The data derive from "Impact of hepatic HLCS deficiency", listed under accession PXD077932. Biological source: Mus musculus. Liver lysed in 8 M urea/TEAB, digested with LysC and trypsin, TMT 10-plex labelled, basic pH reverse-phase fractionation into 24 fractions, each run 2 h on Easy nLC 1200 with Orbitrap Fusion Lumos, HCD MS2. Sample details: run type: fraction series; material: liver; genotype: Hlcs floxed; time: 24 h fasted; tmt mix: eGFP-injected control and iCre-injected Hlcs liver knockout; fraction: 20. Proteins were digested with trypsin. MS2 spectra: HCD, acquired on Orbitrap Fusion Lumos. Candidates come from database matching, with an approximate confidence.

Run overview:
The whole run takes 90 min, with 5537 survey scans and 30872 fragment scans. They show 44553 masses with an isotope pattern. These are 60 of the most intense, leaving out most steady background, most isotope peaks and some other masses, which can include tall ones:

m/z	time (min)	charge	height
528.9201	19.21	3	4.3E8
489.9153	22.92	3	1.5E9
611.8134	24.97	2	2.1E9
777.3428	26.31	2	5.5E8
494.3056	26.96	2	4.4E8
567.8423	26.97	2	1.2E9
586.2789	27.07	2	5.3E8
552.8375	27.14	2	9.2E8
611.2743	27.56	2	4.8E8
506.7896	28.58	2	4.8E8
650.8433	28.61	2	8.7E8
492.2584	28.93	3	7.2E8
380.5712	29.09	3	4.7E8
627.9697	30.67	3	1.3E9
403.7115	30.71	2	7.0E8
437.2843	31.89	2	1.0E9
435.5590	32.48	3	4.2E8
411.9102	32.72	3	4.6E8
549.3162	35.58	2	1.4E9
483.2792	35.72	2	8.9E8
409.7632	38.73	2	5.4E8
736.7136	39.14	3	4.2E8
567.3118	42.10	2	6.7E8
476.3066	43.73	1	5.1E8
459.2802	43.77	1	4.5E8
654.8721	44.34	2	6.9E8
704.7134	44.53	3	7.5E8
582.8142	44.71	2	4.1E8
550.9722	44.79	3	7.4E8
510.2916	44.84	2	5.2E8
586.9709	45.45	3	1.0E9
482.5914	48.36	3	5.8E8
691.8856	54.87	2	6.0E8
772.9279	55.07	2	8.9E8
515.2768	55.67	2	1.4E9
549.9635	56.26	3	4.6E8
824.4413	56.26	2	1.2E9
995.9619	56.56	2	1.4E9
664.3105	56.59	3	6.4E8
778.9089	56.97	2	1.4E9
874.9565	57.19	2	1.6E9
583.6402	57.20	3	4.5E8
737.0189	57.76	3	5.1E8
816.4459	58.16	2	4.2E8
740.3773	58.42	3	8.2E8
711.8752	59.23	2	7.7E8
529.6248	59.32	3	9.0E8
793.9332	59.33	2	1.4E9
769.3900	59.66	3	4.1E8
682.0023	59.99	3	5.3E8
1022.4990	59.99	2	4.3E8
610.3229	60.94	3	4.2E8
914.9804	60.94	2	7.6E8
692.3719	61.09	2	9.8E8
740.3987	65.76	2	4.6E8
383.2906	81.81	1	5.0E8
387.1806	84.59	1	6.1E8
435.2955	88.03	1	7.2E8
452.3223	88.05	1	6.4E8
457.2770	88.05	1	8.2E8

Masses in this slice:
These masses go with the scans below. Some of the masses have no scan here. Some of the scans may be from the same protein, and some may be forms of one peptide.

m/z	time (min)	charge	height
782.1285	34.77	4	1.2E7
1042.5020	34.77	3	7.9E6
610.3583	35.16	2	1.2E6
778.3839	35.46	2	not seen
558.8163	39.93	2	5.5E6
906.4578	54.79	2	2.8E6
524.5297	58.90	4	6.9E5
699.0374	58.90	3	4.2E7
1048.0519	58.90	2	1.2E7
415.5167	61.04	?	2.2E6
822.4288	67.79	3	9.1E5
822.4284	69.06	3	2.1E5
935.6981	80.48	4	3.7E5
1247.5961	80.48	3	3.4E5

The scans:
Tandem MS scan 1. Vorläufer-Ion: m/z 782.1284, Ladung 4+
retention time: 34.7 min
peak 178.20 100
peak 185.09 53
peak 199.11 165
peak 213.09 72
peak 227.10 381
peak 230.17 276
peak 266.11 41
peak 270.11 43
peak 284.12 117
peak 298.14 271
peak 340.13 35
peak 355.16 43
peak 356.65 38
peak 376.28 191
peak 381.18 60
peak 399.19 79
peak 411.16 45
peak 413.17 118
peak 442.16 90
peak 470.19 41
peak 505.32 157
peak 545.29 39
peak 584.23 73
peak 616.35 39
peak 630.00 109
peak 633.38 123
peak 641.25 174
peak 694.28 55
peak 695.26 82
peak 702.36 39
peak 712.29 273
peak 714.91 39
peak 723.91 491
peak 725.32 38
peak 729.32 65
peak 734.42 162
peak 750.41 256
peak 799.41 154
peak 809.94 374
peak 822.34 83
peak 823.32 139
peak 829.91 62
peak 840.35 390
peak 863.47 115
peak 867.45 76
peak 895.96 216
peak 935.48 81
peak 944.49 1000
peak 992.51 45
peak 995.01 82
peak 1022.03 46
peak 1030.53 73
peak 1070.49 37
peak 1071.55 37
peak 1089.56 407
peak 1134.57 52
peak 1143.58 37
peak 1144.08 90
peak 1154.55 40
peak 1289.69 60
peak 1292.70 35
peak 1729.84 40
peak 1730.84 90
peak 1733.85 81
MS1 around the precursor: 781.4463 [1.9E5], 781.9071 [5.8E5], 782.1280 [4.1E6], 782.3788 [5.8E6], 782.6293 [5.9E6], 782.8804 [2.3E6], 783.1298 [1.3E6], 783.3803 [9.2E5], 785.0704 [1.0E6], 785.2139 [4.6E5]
Fragment annotation: 185.09 [a2] | 199.11 [int. TP] | 213.09 [b2] | 227.10 [int. PE] | 230.17 [intact tag] | 266.11 [b3-H2O] | 270.11 [int. PGD] | 284.12 [b3] | 298.14 [int. PAE] | 355.16 [int. QPE] | 376.28 [y1] | 399.19 [int. PEAT] | 413.17 [b4] | 442.16 [int. PGDGD] | 470.19 [b5] | 505.32 [y2] | 545.29 [y7²⁺] | 584.23 [b6] | 616.35 [y3-NH3] | 630.00 [y13³⁺] | 633.38 [y3] | 641.25 [b7] | 694.28 [b8-H2O] | 695.26 [b8-NH3] | 712.29 [b8] | 714.91 [y8-H2O²⁺] | 723.91 [y8²⁺] | 734.42 [y4] | 799.41 [int. PGDGDK(+229.16)] | 809.94 [y10²⁺] | 822.34 [b9-H2O] | 823.32 [b9-NH3] | 840.35 [b9] | 863.47 [y5] | 867.45 [y11²⁺] | 895.96 [y12²⁺] | 935.48 [y13-H2O²⁺] | 944.49 [y13²⁺] | 992.51 [y6] | 995.01 [y14²⁺] | 1022.03 [y15-NH3²⁺] | 1030.53 [y15²⁺] | 1071.55 [y7-H2O] | 1089.56 [y7] | 1134.57 [y17-H2O²⁺] | 1143.58 [y17²⁺] | 1144.08 [y17²⁺ 13C]
First choice: DPAEGNGAQPEATPGDGDK(+229.16)PEETQEK(+229.16) [99%]
Source protein: Neutral alpha-glucosidase AB (Ganab, Q8BHN3)

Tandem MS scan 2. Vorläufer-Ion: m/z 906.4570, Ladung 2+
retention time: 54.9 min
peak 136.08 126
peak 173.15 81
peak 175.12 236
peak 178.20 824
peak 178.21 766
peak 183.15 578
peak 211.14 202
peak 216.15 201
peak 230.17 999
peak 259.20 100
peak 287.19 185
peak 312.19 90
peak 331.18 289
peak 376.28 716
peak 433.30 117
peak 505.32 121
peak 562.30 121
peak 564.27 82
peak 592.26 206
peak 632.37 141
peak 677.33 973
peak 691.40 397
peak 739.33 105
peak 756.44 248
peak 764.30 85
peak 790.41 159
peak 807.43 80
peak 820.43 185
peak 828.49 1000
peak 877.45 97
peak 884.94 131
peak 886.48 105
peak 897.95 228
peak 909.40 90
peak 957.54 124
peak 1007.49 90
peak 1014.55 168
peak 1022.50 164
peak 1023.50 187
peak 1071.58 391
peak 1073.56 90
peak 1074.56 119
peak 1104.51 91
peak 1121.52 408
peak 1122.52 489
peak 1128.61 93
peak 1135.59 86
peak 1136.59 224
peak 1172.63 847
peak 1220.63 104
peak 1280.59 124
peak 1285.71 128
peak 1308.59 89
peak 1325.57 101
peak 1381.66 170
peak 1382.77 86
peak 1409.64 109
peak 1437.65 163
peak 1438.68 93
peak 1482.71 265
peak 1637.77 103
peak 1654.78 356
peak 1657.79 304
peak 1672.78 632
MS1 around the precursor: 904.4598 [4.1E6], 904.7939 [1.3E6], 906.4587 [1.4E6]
Fragment annotation: 230.17 [intact tag] | 259.20 [a1] | 287.19 [b1] | 376.28 [y1] | 505.32 [y2] | 562.30 [b4] | 677.33 [b5] | 691.40 [y3] | 790.41 [b6] | 877.45 [b7] | 1022.50 [y6] | 1023.50 [y6 13C] | 1121.52 [b9] | 1122.52 [b9 13C] | 1135.59 [y7] | 1438.68 [y10]
First choice: (+229.16)-GSSTDISEDWEK(+229.16) [99%]
Source protein: BSD domain-containing protein 1 (Bsdc1, Q80Y55)

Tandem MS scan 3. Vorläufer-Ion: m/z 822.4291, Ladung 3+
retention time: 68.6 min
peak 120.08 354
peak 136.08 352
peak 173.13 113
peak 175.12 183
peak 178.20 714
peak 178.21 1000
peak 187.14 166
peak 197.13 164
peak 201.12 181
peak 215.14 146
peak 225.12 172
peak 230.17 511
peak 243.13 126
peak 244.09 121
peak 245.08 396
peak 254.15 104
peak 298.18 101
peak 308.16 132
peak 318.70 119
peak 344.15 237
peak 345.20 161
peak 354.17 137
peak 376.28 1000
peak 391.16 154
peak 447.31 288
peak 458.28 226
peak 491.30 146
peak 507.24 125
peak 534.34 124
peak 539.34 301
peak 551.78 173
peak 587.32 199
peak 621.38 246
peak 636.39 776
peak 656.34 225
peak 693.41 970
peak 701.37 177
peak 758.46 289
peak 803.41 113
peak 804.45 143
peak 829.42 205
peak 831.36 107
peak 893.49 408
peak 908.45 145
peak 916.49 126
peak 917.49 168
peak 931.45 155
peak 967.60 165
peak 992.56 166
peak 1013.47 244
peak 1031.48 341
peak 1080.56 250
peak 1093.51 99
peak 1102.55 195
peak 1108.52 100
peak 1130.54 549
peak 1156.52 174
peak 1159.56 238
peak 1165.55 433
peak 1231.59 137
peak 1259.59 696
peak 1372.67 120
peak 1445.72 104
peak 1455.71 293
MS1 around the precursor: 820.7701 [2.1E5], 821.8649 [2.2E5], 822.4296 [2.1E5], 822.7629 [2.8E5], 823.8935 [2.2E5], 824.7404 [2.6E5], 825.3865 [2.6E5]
Fragment annotation: 136.08 [imm(Y)] | 173.13 [a2] | 187.14 [int. LT-CO] | 197.13 [int. LT-H2O] | 201.12 [b2] | 215.14 [int. LT] | 225.12 [int. EL-H2O] | 230.17 [intact tag] | 243.13 [int. EL] | 318.70 [y3²⁺] | 376.28 [y1] | 507.24 [b10-H2O²⁺] | 539.34 [y2] | 636.39 [y3] | 693.41 [y4] | 804.45 [y5-H2O] | 893.49 [y6] | 992.56 [y7] | 1013.47 [b10-H2O] | 1031.48 [b10] | 1102.55 [a11] | 1130.54 [b11] | 1231.59 [a12] | 1259.59 [b12] | 1372.67 [b13] | 1455.71 [b14-H2O]
First choice: LSVSGRDDNSVELTVAEGPYK(+229.16) [98%]
Source protein: Neutral alpha-glucosidase AB (Ganab, Q8BHN3)

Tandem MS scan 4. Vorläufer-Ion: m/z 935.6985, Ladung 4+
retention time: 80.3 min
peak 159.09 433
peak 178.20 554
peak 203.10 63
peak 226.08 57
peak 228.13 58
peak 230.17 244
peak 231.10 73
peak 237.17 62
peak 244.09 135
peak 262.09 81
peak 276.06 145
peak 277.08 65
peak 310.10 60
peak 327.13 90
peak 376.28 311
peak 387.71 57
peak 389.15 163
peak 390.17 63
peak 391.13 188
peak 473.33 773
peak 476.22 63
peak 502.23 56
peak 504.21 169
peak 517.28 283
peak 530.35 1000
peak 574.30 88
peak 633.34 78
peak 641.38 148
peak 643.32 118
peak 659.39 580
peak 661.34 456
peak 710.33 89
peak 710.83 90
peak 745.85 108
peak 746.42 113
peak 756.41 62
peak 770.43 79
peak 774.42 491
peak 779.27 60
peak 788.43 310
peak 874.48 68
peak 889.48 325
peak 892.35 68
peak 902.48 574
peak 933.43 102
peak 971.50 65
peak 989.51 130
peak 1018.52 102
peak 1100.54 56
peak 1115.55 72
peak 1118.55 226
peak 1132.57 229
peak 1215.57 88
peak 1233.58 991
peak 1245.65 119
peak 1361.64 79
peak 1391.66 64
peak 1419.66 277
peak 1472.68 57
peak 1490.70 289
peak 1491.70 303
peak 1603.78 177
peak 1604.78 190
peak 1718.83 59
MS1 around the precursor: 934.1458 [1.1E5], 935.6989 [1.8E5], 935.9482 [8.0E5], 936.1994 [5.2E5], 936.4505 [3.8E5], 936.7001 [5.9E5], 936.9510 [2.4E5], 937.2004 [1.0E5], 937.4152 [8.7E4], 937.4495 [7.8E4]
Fragment annotation: 159.09 [imm(W)] | 203.10 [int. ET-CO] | 226.08 [int. NE-H2O] | 228.13 [int. LN] | 230.17 [intact tag] | 231.10 [int. ET] | 237.17 [y2²⁺] | 244.09 [int. NE] | 262.09 [int. NM(+15.99)] | 276.06 [int. C(+57.02)D] | 277.08 [int. M(+15.99)E] | 376.28 [y1] | 389.15 [int. IC(+57.02)D] | 390.17 [int. M(+15.99)EI] | 391.13 [int. NM(+15.99)E] | 473.33 [y2] | 502.23 [int. IC(+57.02)DI] | 504.21 [int. LNM(+15.99)E] | 517.28 [b3] | 530.35 [y3] | 574.30 [b4] | 633.34 [a5] | 641.38 [y4-H2O] | 643.32 [b5-H2O] | 659.39 [y4] | 661.34 [b5] | 746.42 [a6] | 756.41 [b6-H2O] | 770.43 [y5-H2O] | 774.42 [b6] | 788.43 [y5] | 874.48 [a7] | 889.48 [y6] | 902.48 [b7] | 971.50 [b8-H2O] | 989.51 [b8] | 1018.52 [y7] | 1100.54 [b9-H2O] | 1115.55 [y8-NH3] | 1118.55 [b9] | 1132.57 [y8] | 1215.57 [b10-H2O] | 1233.58 [b10] | 1245.65 [y9] | 1391.66 [a11] | 1419.66 [b11] | 1472.68 [b12-H2O] | 1490.70 [b12] | 1491.70 [b12 13C] | 1603.78 [b13] | 1604.78 [b13 13C]
First choice: (+229.16)-ATDGSLQSEDWALNM(+15.99)EIC(+57.02)DIINETEEGPK(+229.16) [99%]
Source protein: Target of Myb1 membrane trafficking protein (Tom1, O88746)

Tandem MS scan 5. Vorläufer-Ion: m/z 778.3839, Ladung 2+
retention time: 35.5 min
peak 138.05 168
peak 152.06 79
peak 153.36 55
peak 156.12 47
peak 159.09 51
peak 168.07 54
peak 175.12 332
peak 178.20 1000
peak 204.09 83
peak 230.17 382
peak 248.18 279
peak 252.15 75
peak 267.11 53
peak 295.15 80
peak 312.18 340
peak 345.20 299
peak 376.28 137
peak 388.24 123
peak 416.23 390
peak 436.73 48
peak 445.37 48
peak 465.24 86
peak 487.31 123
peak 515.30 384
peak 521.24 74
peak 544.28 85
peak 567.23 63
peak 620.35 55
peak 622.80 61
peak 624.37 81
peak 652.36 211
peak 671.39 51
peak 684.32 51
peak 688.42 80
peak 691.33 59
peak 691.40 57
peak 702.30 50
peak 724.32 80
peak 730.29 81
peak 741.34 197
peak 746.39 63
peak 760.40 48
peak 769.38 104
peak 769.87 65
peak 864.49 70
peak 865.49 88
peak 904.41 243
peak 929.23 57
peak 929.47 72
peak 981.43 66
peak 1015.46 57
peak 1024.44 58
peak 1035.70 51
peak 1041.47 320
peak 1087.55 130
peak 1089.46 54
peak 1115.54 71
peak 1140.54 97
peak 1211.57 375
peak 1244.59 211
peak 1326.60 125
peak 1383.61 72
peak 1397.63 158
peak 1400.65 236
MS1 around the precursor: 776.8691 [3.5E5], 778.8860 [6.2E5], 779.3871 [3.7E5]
Fragment annotation: 159.09 [imm(W)] | 175.12 [y1] | 230.17 [intact tag] | 267.11 [int. EH] | 295.15 [y2-NH3] | 312.18 [y2] | 345.20 [b1] | 388.24 [a2] | 416.23 [b2] | 436.73 [b6²⁺] | 465.24 [b7²⁺] | 487.31 [a3] | 515.30 [b3] | 521.24 [y8²⁺] | 622.80 [b9²⁺] | 624.37 [a4] | 652.36 [b4] | 684.32 [y5] | 691.33 [b10²⁺] | 724.32 [y6-NH3] | 741.34 [y6] | 769.38 [prec-H2O²⁺] | 769.87 [prec-NH3²⁺] | 904.41 [y7] | 929.47 [b7] | 1024.44 [y8-NH3] | 1041.47 [y8] | 1087.55 [a8] | 1115.54 [b8] | 1140.54 [y9] | 1211.57 [y10] | 1244.59 [b9]
First choice: (+229.16)-DAVHYGGWEHR [99%]
Source protein: Neutral alpha-glucosidase AB (Ganab, Q8BHN3)

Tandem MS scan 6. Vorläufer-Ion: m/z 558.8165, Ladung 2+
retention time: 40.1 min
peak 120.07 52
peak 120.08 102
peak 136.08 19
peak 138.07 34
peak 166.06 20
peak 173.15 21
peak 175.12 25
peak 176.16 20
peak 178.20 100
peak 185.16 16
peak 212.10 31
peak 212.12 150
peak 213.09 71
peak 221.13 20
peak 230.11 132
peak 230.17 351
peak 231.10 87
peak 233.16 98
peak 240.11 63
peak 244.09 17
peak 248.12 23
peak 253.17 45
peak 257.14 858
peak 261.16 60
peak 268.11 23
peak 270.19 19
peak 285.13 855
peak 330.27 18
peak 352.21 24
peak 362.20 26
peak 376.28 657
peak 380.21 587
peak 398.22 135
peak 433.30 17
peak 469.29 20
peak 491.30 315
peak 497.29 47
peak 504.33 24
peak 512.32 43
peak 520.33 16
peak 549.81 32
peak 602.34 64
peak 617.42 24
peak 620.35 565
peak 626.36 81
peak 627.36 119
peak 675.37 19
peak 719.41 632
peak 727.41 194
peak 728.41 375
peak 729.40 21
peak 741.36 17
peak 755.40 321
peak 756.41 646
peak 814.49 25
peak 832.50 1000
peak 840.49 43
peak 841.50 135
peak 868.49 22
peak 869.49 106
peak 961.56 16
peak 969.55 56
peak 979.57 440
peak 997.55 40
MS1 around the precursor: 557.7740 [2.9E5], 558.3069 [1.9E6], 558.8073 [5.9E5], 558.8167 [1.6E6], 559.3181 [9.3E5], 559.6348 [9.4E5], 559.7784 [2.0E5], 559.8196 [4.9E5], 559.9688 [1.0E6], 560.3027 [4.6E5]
Fragment annotation: 120.08 [imm(F)] | 230.17 [intact tag] | 233.16 [int. FL-CO] | 257.14 [a2] | 261.16 [int. FL] | 285.13 [b2] | 376.28 [y1] | 380.21 [b3-H2O] | 398.22 [b3] | 469.29 [a4] | 491.30 [y2] | 497.29 [b4] | 549.81 [prec-H2O²⁺] | 602.34 [y3-H2O] | 620.35 [y3] | 719.41 [y4] | 741.36 [b6] | 814.49 [y5-H2O] | 832.50 [y5] | 961.56 [y6-H2O] | 979.57 [y6]
First choice: HFLVEDK(+229.16) [99%]
Source protein: SEC24 homolog C, COPII coat complex component (Sec24c, G3X972)

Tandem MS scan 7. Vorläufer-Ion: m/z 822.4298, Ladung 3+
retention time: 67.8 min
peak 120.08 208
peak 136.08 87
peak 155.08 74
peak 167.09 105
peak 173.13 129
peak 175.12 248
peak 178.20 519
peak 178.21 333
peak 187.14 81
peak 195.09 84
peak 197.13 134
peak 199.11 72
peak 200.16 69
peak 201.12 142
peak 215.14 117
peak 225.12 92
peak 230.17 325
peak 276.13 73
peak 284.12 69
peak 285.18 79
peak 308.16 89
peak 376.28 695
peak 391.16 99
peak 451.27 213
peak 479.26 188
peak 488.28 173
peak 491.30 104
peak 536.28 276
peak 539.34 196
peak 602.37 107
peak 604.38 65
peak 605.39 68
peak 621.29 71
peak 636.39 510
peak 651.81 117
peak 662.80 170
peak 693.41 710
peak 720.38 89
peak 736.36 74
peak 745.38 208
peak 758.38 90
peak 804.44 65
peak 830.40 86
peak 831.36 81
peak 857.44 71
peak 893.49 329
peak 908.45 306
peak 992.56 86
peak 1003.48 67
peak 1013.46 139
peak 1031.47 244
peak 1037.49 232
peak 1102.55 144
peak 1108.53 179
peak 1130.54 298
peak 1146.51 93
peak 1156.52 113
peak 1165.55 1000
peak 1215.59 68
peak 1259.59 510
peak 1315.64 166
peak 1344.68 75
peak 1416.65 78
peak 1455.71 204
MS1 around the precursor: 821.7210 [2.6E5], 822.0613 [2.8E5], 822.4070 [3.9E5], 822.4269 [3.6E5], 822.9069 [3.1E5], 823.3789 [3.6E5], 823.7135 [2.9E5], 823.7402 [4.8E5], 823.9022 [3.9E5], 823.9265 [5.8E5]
Same precursor as scan 3. The peaks in common include that scan's b11, b12, y1, y2, y3, y4, y6 and y7.
Fragment annotation: 136.08 [imm(Y)] | 173.13 [a2] | 201.12 [b2] | 230.17 [intact tag] | 284.12 [int. EGP] | 376.28 [y1] | 539.34 [y2] | 621.29 [b12-H2O²⁺] | 636.39 [y3] | 693.41 [y4] | 804.44 [y5-H2O] | 830.40 [b8] | 893.49 [y6] | 992.56 [y7] | 1003.48 [a10] | 1013.46 [b10-H2O] | 1031.47 [b10] | 1102.55 [a11] | 1130.54 [b11] | 1259.59 [b12] | 1455.71 [b14-H2O]
First choice: LSVSGRDDNSVELTVAEGPYK(+229.16) [99%]
Source protein: Neutral alpha-glucosidase AB (Ganab, Q8BHN3)

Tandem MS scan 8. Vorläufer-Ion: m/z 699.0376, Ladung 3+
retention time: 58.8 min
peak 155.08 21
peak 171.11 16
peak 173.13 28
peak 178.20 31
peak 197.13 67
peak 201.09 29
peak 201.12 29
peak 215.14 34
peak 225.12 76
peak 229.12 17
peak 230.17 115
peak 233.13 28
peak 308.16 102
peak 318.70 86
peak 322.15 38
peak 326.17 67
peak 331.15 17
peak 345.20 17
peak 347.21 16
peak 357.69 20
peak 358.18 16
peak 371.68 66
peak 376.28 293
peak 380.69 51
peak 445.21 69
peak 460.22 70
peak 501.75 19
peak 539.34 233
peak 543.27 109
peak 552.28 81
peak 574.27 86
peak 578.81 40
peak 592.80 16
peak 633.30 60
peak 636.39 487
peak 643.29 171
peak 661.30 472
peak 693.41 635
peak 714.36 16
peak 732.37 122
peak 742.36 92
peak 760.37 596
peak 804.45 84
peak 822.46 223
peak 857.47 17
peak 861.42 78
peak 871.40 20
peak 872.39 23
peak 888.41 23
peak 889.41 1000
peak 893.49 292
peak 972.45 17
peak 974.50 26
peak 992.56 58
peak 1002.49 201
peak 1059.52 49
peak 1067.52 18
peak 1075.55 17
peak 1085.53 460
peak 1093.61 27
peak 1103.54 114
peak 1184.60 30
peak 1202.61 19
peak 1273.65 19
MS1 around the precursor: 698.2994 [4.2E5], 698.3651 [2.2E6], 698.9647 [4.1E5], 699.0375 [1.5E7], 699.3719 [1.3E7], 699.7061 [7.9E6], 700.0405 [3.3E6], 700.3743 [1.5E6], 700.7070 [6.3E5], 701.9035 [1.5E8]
Against scan 3, the neutral mass is about 370.17 Da lighter. Shared peaks include that scan's y1, y2, y3, y3²⁺, y4, y6 and y7. Moved by the same mass: that scan's b10 to 661.30 (b4 here), b11 to 760.37 (b5 here), b12 to 889.41 (b6 here), b13 to 1002.49 (b7 here).
Fragment annotation: 155.08 [int. GP] | 171.11 [int. VA] | 173.13 [int. TV-CO] | 197.13 [int. LT-H2O] | 201.09 [int. AE] | 201.12 [int. TV] | 215.14 [int. LT] | 229.12 [int. VE] | 230.17 [intact tag] | 318.70 [y3²⁺] | 345.20 [b1] | 347.21 [y4²⁺] | 376.28 [y1] | 460.22 [b2] | 539.34 [y2] | 574.27 [b3] | 633.30 [a4] | 636.39 [y3] | 643.29 [b4-H2O] | 661.30 [b4] | 693.41 [y4] | 732.37 [a5] | 742.36 [b5-H2O] | 760.37 [b5] | 804.45 [y5-H2O] | 822.46 [y5] | 861.42 [a6] | 871.40 [b6-H2O] | 872.39 [b6-NH3] | 889.41 [b6] | 893.49 [y6] | 974.50 [a7] | 992.56 [y7] | 1002.49 [b7] | 1075.55 [a8] | 1085.53 [b8-H2O] | 1093.61 [y8] | 1103.54 [b8] | 1184.60 [b9-H2O] | 1202.61 [b9] | 1273.65 [b10]
First choice: (+229.16)-DDNSVELTVAEGPYK(+229.16) [99%]
Source protein: Neutral alpha-glucosidase AB (Ganab, Q8BHN3)

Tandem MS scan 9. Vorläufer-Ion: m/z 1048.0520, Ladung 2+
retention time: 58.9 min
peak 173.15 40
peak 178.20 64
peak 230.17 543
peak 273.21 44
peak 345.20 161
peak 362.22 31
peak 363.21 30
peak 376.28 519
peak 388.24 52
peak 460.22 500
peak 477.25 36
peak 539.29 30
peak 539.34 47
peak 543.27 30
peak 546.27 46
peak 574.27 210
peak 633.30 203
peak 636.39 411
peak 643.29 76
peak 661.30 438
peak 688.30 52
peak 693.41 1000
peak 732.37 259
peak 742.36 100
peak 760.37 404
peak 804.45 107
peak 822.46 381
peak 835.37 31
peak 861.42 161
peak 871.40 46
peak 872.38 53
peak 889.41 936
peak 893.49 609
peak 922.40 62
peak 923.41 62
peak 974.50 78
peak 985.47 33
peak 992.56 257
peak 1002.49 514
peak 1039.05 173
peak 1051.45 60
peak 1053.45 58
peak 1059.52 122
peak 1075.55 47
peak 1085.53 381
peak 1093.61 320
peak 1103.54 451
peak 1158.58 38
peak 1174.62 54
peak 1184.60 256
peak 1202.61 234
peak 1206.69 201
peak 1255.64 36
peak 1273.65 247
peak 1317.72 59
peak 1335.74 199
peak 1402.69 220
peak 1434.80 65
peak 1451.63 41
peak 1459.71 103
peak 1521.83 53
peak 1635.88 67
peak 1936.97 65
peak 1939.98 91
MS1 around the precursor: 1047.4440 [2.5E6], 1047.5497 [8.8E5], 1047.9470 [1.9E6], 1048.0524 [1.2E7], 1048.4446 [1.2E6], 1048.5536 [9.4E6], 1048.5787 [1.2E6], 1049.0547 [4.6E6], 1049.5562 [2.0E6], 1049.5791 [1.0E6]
The same neutral mass as scan 8, in a different charge state and at about the same time. Recurring here: scan 8's y1, y2, y3, y4, y5, y6, y7 and y8.
Fragment annotation: 230.17 [intact tag] | 345.20 [b1] | 376.28 [y1] | 460.22 [b2] | 539.34 [y2] | 546.27 [a3] | 574.27 [b3] | 633.30 [a4] | 636.39 [y3] | 643.29 [b4-H2O] | 661.30 [b4] | 693.41 [y4] | 732.37 [a5] | 742.36 [b5-H2O] | 760.37 [b5] | 804.45 [y5-H2O] | 822.46 [y5] | 861.42 [a6] | 871.40 [b6-H2O] | 872.38 [b6-NH3] | 889.41 [b6] | 893.49 [y6] | 974.50 [a7] | 985.47 [b7-NH3] | 992.56 [y7] | 1002.49 [b7] | 1039.05 [prec-H2O²⁺] | 1075.55 [a8] | 1085.53 [b8-H2O] | 1093.61 [y8] | 1103.54 [b8] | 1174.62 [a9] | 1184.60 [b9-H2O] | 1202.61 [b9] | 1206.69 [y9] | 1255.64 [b10-H2O] | 1273.65 [b10] | 1317.72 [y10-H2O] | 1335.74 [y10] | 1402.69 [b11] | 1434.80 [y11] | 1459.71 [b12] | 1521.83 [y12] | 1635.88 [y13]
First choice: (+229.16)-DDNSVELTVAEGPYK(+229.16) [99%]
Source protein: Neutral alpha-glucosidase AB (Ganab, Q8BHN3)

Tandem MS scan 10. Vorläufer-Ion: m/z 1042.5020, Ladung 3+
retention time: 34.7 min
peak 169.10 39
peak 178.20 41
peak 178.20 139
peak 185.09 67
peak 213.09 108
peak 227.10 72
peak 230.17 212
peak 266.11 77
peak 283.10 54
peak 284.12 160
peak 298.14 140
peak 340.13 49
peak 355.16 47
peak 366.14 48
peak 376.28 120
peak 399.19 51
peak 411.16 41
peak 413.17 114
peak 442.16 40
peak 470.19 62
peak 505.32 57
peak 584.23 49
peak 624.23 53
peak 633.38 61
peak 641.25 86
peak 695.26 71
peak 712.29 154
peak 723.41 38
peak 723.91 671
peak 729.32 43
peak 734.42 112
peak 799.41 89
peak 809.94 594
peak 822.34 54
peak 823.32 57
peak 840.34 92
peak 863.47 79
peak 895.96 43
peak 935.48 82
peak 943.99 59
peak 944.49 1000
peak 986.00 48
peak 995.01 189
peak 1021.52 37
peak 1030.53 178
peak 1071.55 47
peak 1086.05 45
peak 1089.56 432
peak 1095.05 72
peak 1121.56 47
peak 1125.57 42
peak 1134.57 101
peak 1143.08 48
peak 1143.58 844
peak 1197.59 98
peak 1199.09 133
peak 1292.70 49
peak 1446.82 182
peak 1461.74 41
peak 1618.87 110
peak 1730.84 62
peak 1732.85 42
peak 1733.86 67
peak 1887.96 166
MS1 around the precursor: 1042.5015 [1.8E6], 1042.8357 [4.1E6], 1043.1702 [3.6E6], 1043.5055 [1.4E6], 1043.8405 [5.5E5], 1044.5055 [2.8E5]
Same neutral mass as scan 1, at another charge and at about the same time. The peaks in common include that scan's y7, y8²⁺, y10²⁺, y12²⁺, y13²⁺, y14²⁺, y15²⁺ and y17²⁺.
Fragment annotation: 169.10 [int. PA] | 185.09 [a2] | 213.09 [b2] | 227.10 [int. PE] | 230.17 [intact tag] | 266.11 [b3-H2O] | 284.12 [b3] | 298.14 [int. PAE] | 355.16 [int. QPE] | 376.28 [y1] | 399.19 [int. PEAT] | 413.17 [b4] | 442.16 [int. PGDGD] | 470.19 [b5] | 505.32 [y2] | 584.23 [b6] | 624.23 [b7-NH3] | 633.38 [y3] | 641.25 [b7] | 695.26 [b8-NH3] | 712.29 [b8] | 723.91 [y8²⁺] | 734.42 [y4] | 799.41 [int. PGDGDK(+229.16)] | 809.94 [y10²⁺] | 822.34 [b9-H2O] | 823.32 [b9-NH3] | 840.34 [b9] | 863.47 [y5] | 895.96 [y12²⁺] | 935.48 [y13-H2O²⁺] | 944.49 [y13²⁺] | 986.00 [y14-H2O²⁺] | 995.01 [y14²⁺] | 1021.52 [y15-H2O²⁺] | 1030.53 [y15²⁺] | 1071.55 [y7-H2O] | 1086.05 [y16-H2O²⁺] | 1089.56 [y7] | 1095.05 [y16²⁺] | 1134.57 [y17-H2O²⁺] | 1143.58 [y17²⁺] | 1199.09 [y18-NH3²⁺] | 1446.82 [y8] | 1618.87 [y10] | 1887.96 [y13]
First choice: DPAEGNGAQPEATPGDGDK(+229.16)PEETQEK(+229.16) [99%]
Source protein: Neutral alpha-glucosidase AB (Ganab, Q8BHN3)

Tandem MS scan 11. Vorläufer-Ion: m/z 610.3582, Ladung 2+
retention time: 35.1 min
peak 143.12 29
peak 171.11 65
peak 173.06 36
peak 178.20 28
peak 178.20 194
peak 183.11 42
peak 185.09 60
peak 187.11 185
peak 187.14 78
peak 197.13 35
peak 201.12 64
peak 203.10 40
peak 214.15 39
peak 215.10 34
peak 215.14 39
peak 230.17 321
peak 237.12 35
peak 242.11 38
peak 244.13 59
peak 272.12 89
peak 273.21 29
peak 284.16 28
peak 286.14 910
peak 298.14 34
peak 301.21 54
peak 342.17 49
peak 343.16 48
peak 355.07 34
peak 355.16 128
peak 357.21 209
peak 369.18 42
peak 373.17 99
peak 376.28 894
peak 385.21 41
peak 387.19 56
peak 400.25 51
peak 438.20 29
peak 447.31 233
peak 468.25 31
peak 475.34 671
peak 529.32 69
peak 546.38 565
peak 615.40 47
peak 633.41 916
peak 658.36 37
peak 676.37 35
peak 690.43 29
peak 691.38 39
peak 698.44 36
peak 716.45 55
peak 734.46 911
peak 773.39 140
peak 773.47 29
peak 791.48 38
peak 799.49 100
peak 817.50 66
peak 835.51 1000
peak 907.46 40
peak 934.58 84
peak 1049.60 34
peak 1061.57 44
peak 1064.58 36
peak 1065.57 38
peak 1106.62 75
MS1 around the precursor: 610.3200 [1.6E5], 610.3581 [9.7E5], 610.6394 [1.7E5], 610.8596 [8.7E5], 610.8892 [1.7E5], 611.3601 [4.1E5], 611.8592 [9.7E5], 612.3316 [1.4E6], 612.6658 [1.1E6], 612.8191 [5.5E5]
Fragment annotation: 143.12 [a2] | 171.11 [b2] | 173.06 [int. GD] | 183.11 [int. VT-H2O] | 185.09 [int. TT-H2O] | 187.11 [int. DV-CO] | 201.12 [int. VT] | 203.10 [int. TT] | 215.10 [int. DV] | 230.17 [intact tag] | 272.12 [int. GDV] | 286.14 [b3] | 357.21 [a4] | 373.17 [int. GDVT] | 376.28 [y1] | 385.21 [b4] | 468.25 [b5-H2O] | 475.34 [y2] | 546.38 [y3] | 615.40 [y4-H2O] | 633.41 [y4] | 716.45 [y5-H2O] | 734.46 [y5] | 817.50 [y6-H2O] | 835.51 [y6] | 934.58 [y7] | 1049.60 [y8] | 1106.62 [y9]
First choice: IGDVTTSAVK(+229.16) [99%]
Source protein: YTH domain-containing family protein 1 (Ythdf1, P59326)

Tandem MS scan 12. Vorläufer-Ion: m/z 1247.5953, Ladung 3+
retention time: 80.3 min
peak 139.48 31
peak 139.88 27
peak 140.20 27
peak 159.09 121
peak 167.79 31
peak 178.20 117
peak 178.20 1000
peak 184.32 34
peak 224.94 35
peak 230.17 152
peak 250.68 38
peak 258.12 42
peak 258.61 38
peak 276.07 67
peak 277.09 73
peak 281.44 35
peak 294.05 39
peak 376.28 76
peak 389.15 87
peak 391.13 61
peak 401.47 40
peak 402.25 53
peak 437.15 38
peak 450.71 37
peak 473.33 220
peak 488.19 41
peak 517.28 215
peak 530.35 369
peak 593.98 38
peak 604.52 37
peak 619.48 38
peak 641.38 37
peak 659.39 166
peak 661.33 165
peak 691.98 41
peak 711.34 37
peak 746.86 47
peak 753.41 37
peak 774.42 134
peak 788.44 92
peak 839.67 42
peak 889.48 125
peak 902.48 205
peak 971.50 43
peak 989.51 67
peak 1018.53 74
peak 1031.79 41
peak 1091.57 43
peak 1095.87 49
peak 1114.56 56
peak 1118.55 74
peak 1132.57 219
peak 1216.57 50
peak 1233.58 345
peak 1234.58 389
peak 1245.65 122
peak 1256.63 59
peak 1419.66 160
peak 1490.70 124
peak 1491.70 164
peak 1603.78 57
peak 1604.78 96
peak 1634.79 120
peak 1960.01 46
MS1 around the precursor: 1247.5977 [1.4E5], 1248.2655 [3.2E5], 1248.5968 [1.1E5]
Fragment annotation: 159.09 [imm(W)] | 230.17 [intact tag] | 258.12 [int. WA] | 276.07 [int. C(+57.02)D] | 277.09 [int. M(+15.99)E] | 376.28 [y1] | 389.15 [int. IC(+57.02)D] | 391.13 [int. NM(+15.99)E] | 402.25 [b2] | 473.33 [y2] | 517.28 [b3] | 530.35 [y3] | 641.38 [y4-H2O] | 659.39 [y4] | 661.33 [b5] | 774.42 [b6] | 788.44 [y5] | 889.48 [y6] | 902.48 [b7] | 971.50 [b8-H2O] | 989.51 [b8] | 1018.53 [y7] | 1114.56 [y8-H2O] | 1118.55 [b9] | 1132.57 [y8] | 1233.58 [b10] | 1234.58 [b10 13C] | 1245.65 [y9] | 1419.66 [b11] | 1490.70 [b12] | 1491.70 [b12 13C] | 1603.78 [b13] | 1604.78 [b13 13C]
First choice: (+229.16)-ATDGSLQSEDWALNM(+15.99)EIC(+57.02)DIINETEEGPK(+229.16) selected as M+1 [95%]
Source protein: Target of Myb1 membrane trafficking protein (Tom1, O88746)

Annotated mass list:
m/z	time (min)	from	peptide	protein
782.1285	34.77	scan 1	DPAEGNGAQPEATPGDGDK(+229.16)PEETQEK(+229.16)	Ganab
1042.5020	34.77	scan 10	DPAEGNGAQPEATPGDGDK(+229.16)PEETQEK(+229.16)	Ganab
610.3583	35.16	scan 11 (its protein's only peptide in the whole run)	IGDVTTSAVK(+229.16)	Ythdf1 (rests on one peptide)
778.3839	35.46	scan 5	(+229.16)-DAVHYGGWEHR	Ganab
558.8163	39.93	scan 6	HFLVEDK(+229.16)	Sec24c
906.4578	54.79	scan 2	(+229.16)-GSSTDISEDWEK(+229.16)	Bsdc1
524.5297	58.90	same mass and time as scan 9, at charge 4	(+229.16)-DDNSVELTVAEGPYK(+229.16)	Ganab
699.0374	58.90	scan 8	(+229.16)-DDNSVELTVAEGPYK(+229.16)	Ganab
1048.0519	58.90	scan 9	(+229.16)-DDNSVELTVAEGPYK(+229.16)	Ganab
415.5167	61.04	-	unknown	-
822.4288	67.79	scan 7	LSVSGRDDNSVELTVAEGPYK(+229.16)	Ganab
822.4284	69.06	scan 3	LSVSGRDDNSVELTVAEGPYK(+229.16)	Ganab
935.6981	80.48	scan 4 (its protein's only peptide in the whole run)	(+229.16)-ATDGSLQSEDWALNM(+15.99)EIC(+57.02)DIINETEEGPK(+229.16)	Tom1 (rests on one peptide)
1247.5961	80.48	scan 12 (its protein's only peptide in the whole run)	(+229.16)-ATDGSLQSEDWALNM(+15.99)EIC(+57.02)DIINETEEGPK(+229.16) selected as M+1	Tom1 (rests on one peptide)

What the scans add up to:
- Scans 1, 3, 5, 7, 8, 9 and 10: 4 peptides of Neutral alpha-glucosidase AB (Ganab, Q8BHN3). These scans cover residues 128-148, 192-217 and 559-569 of its 944 residues.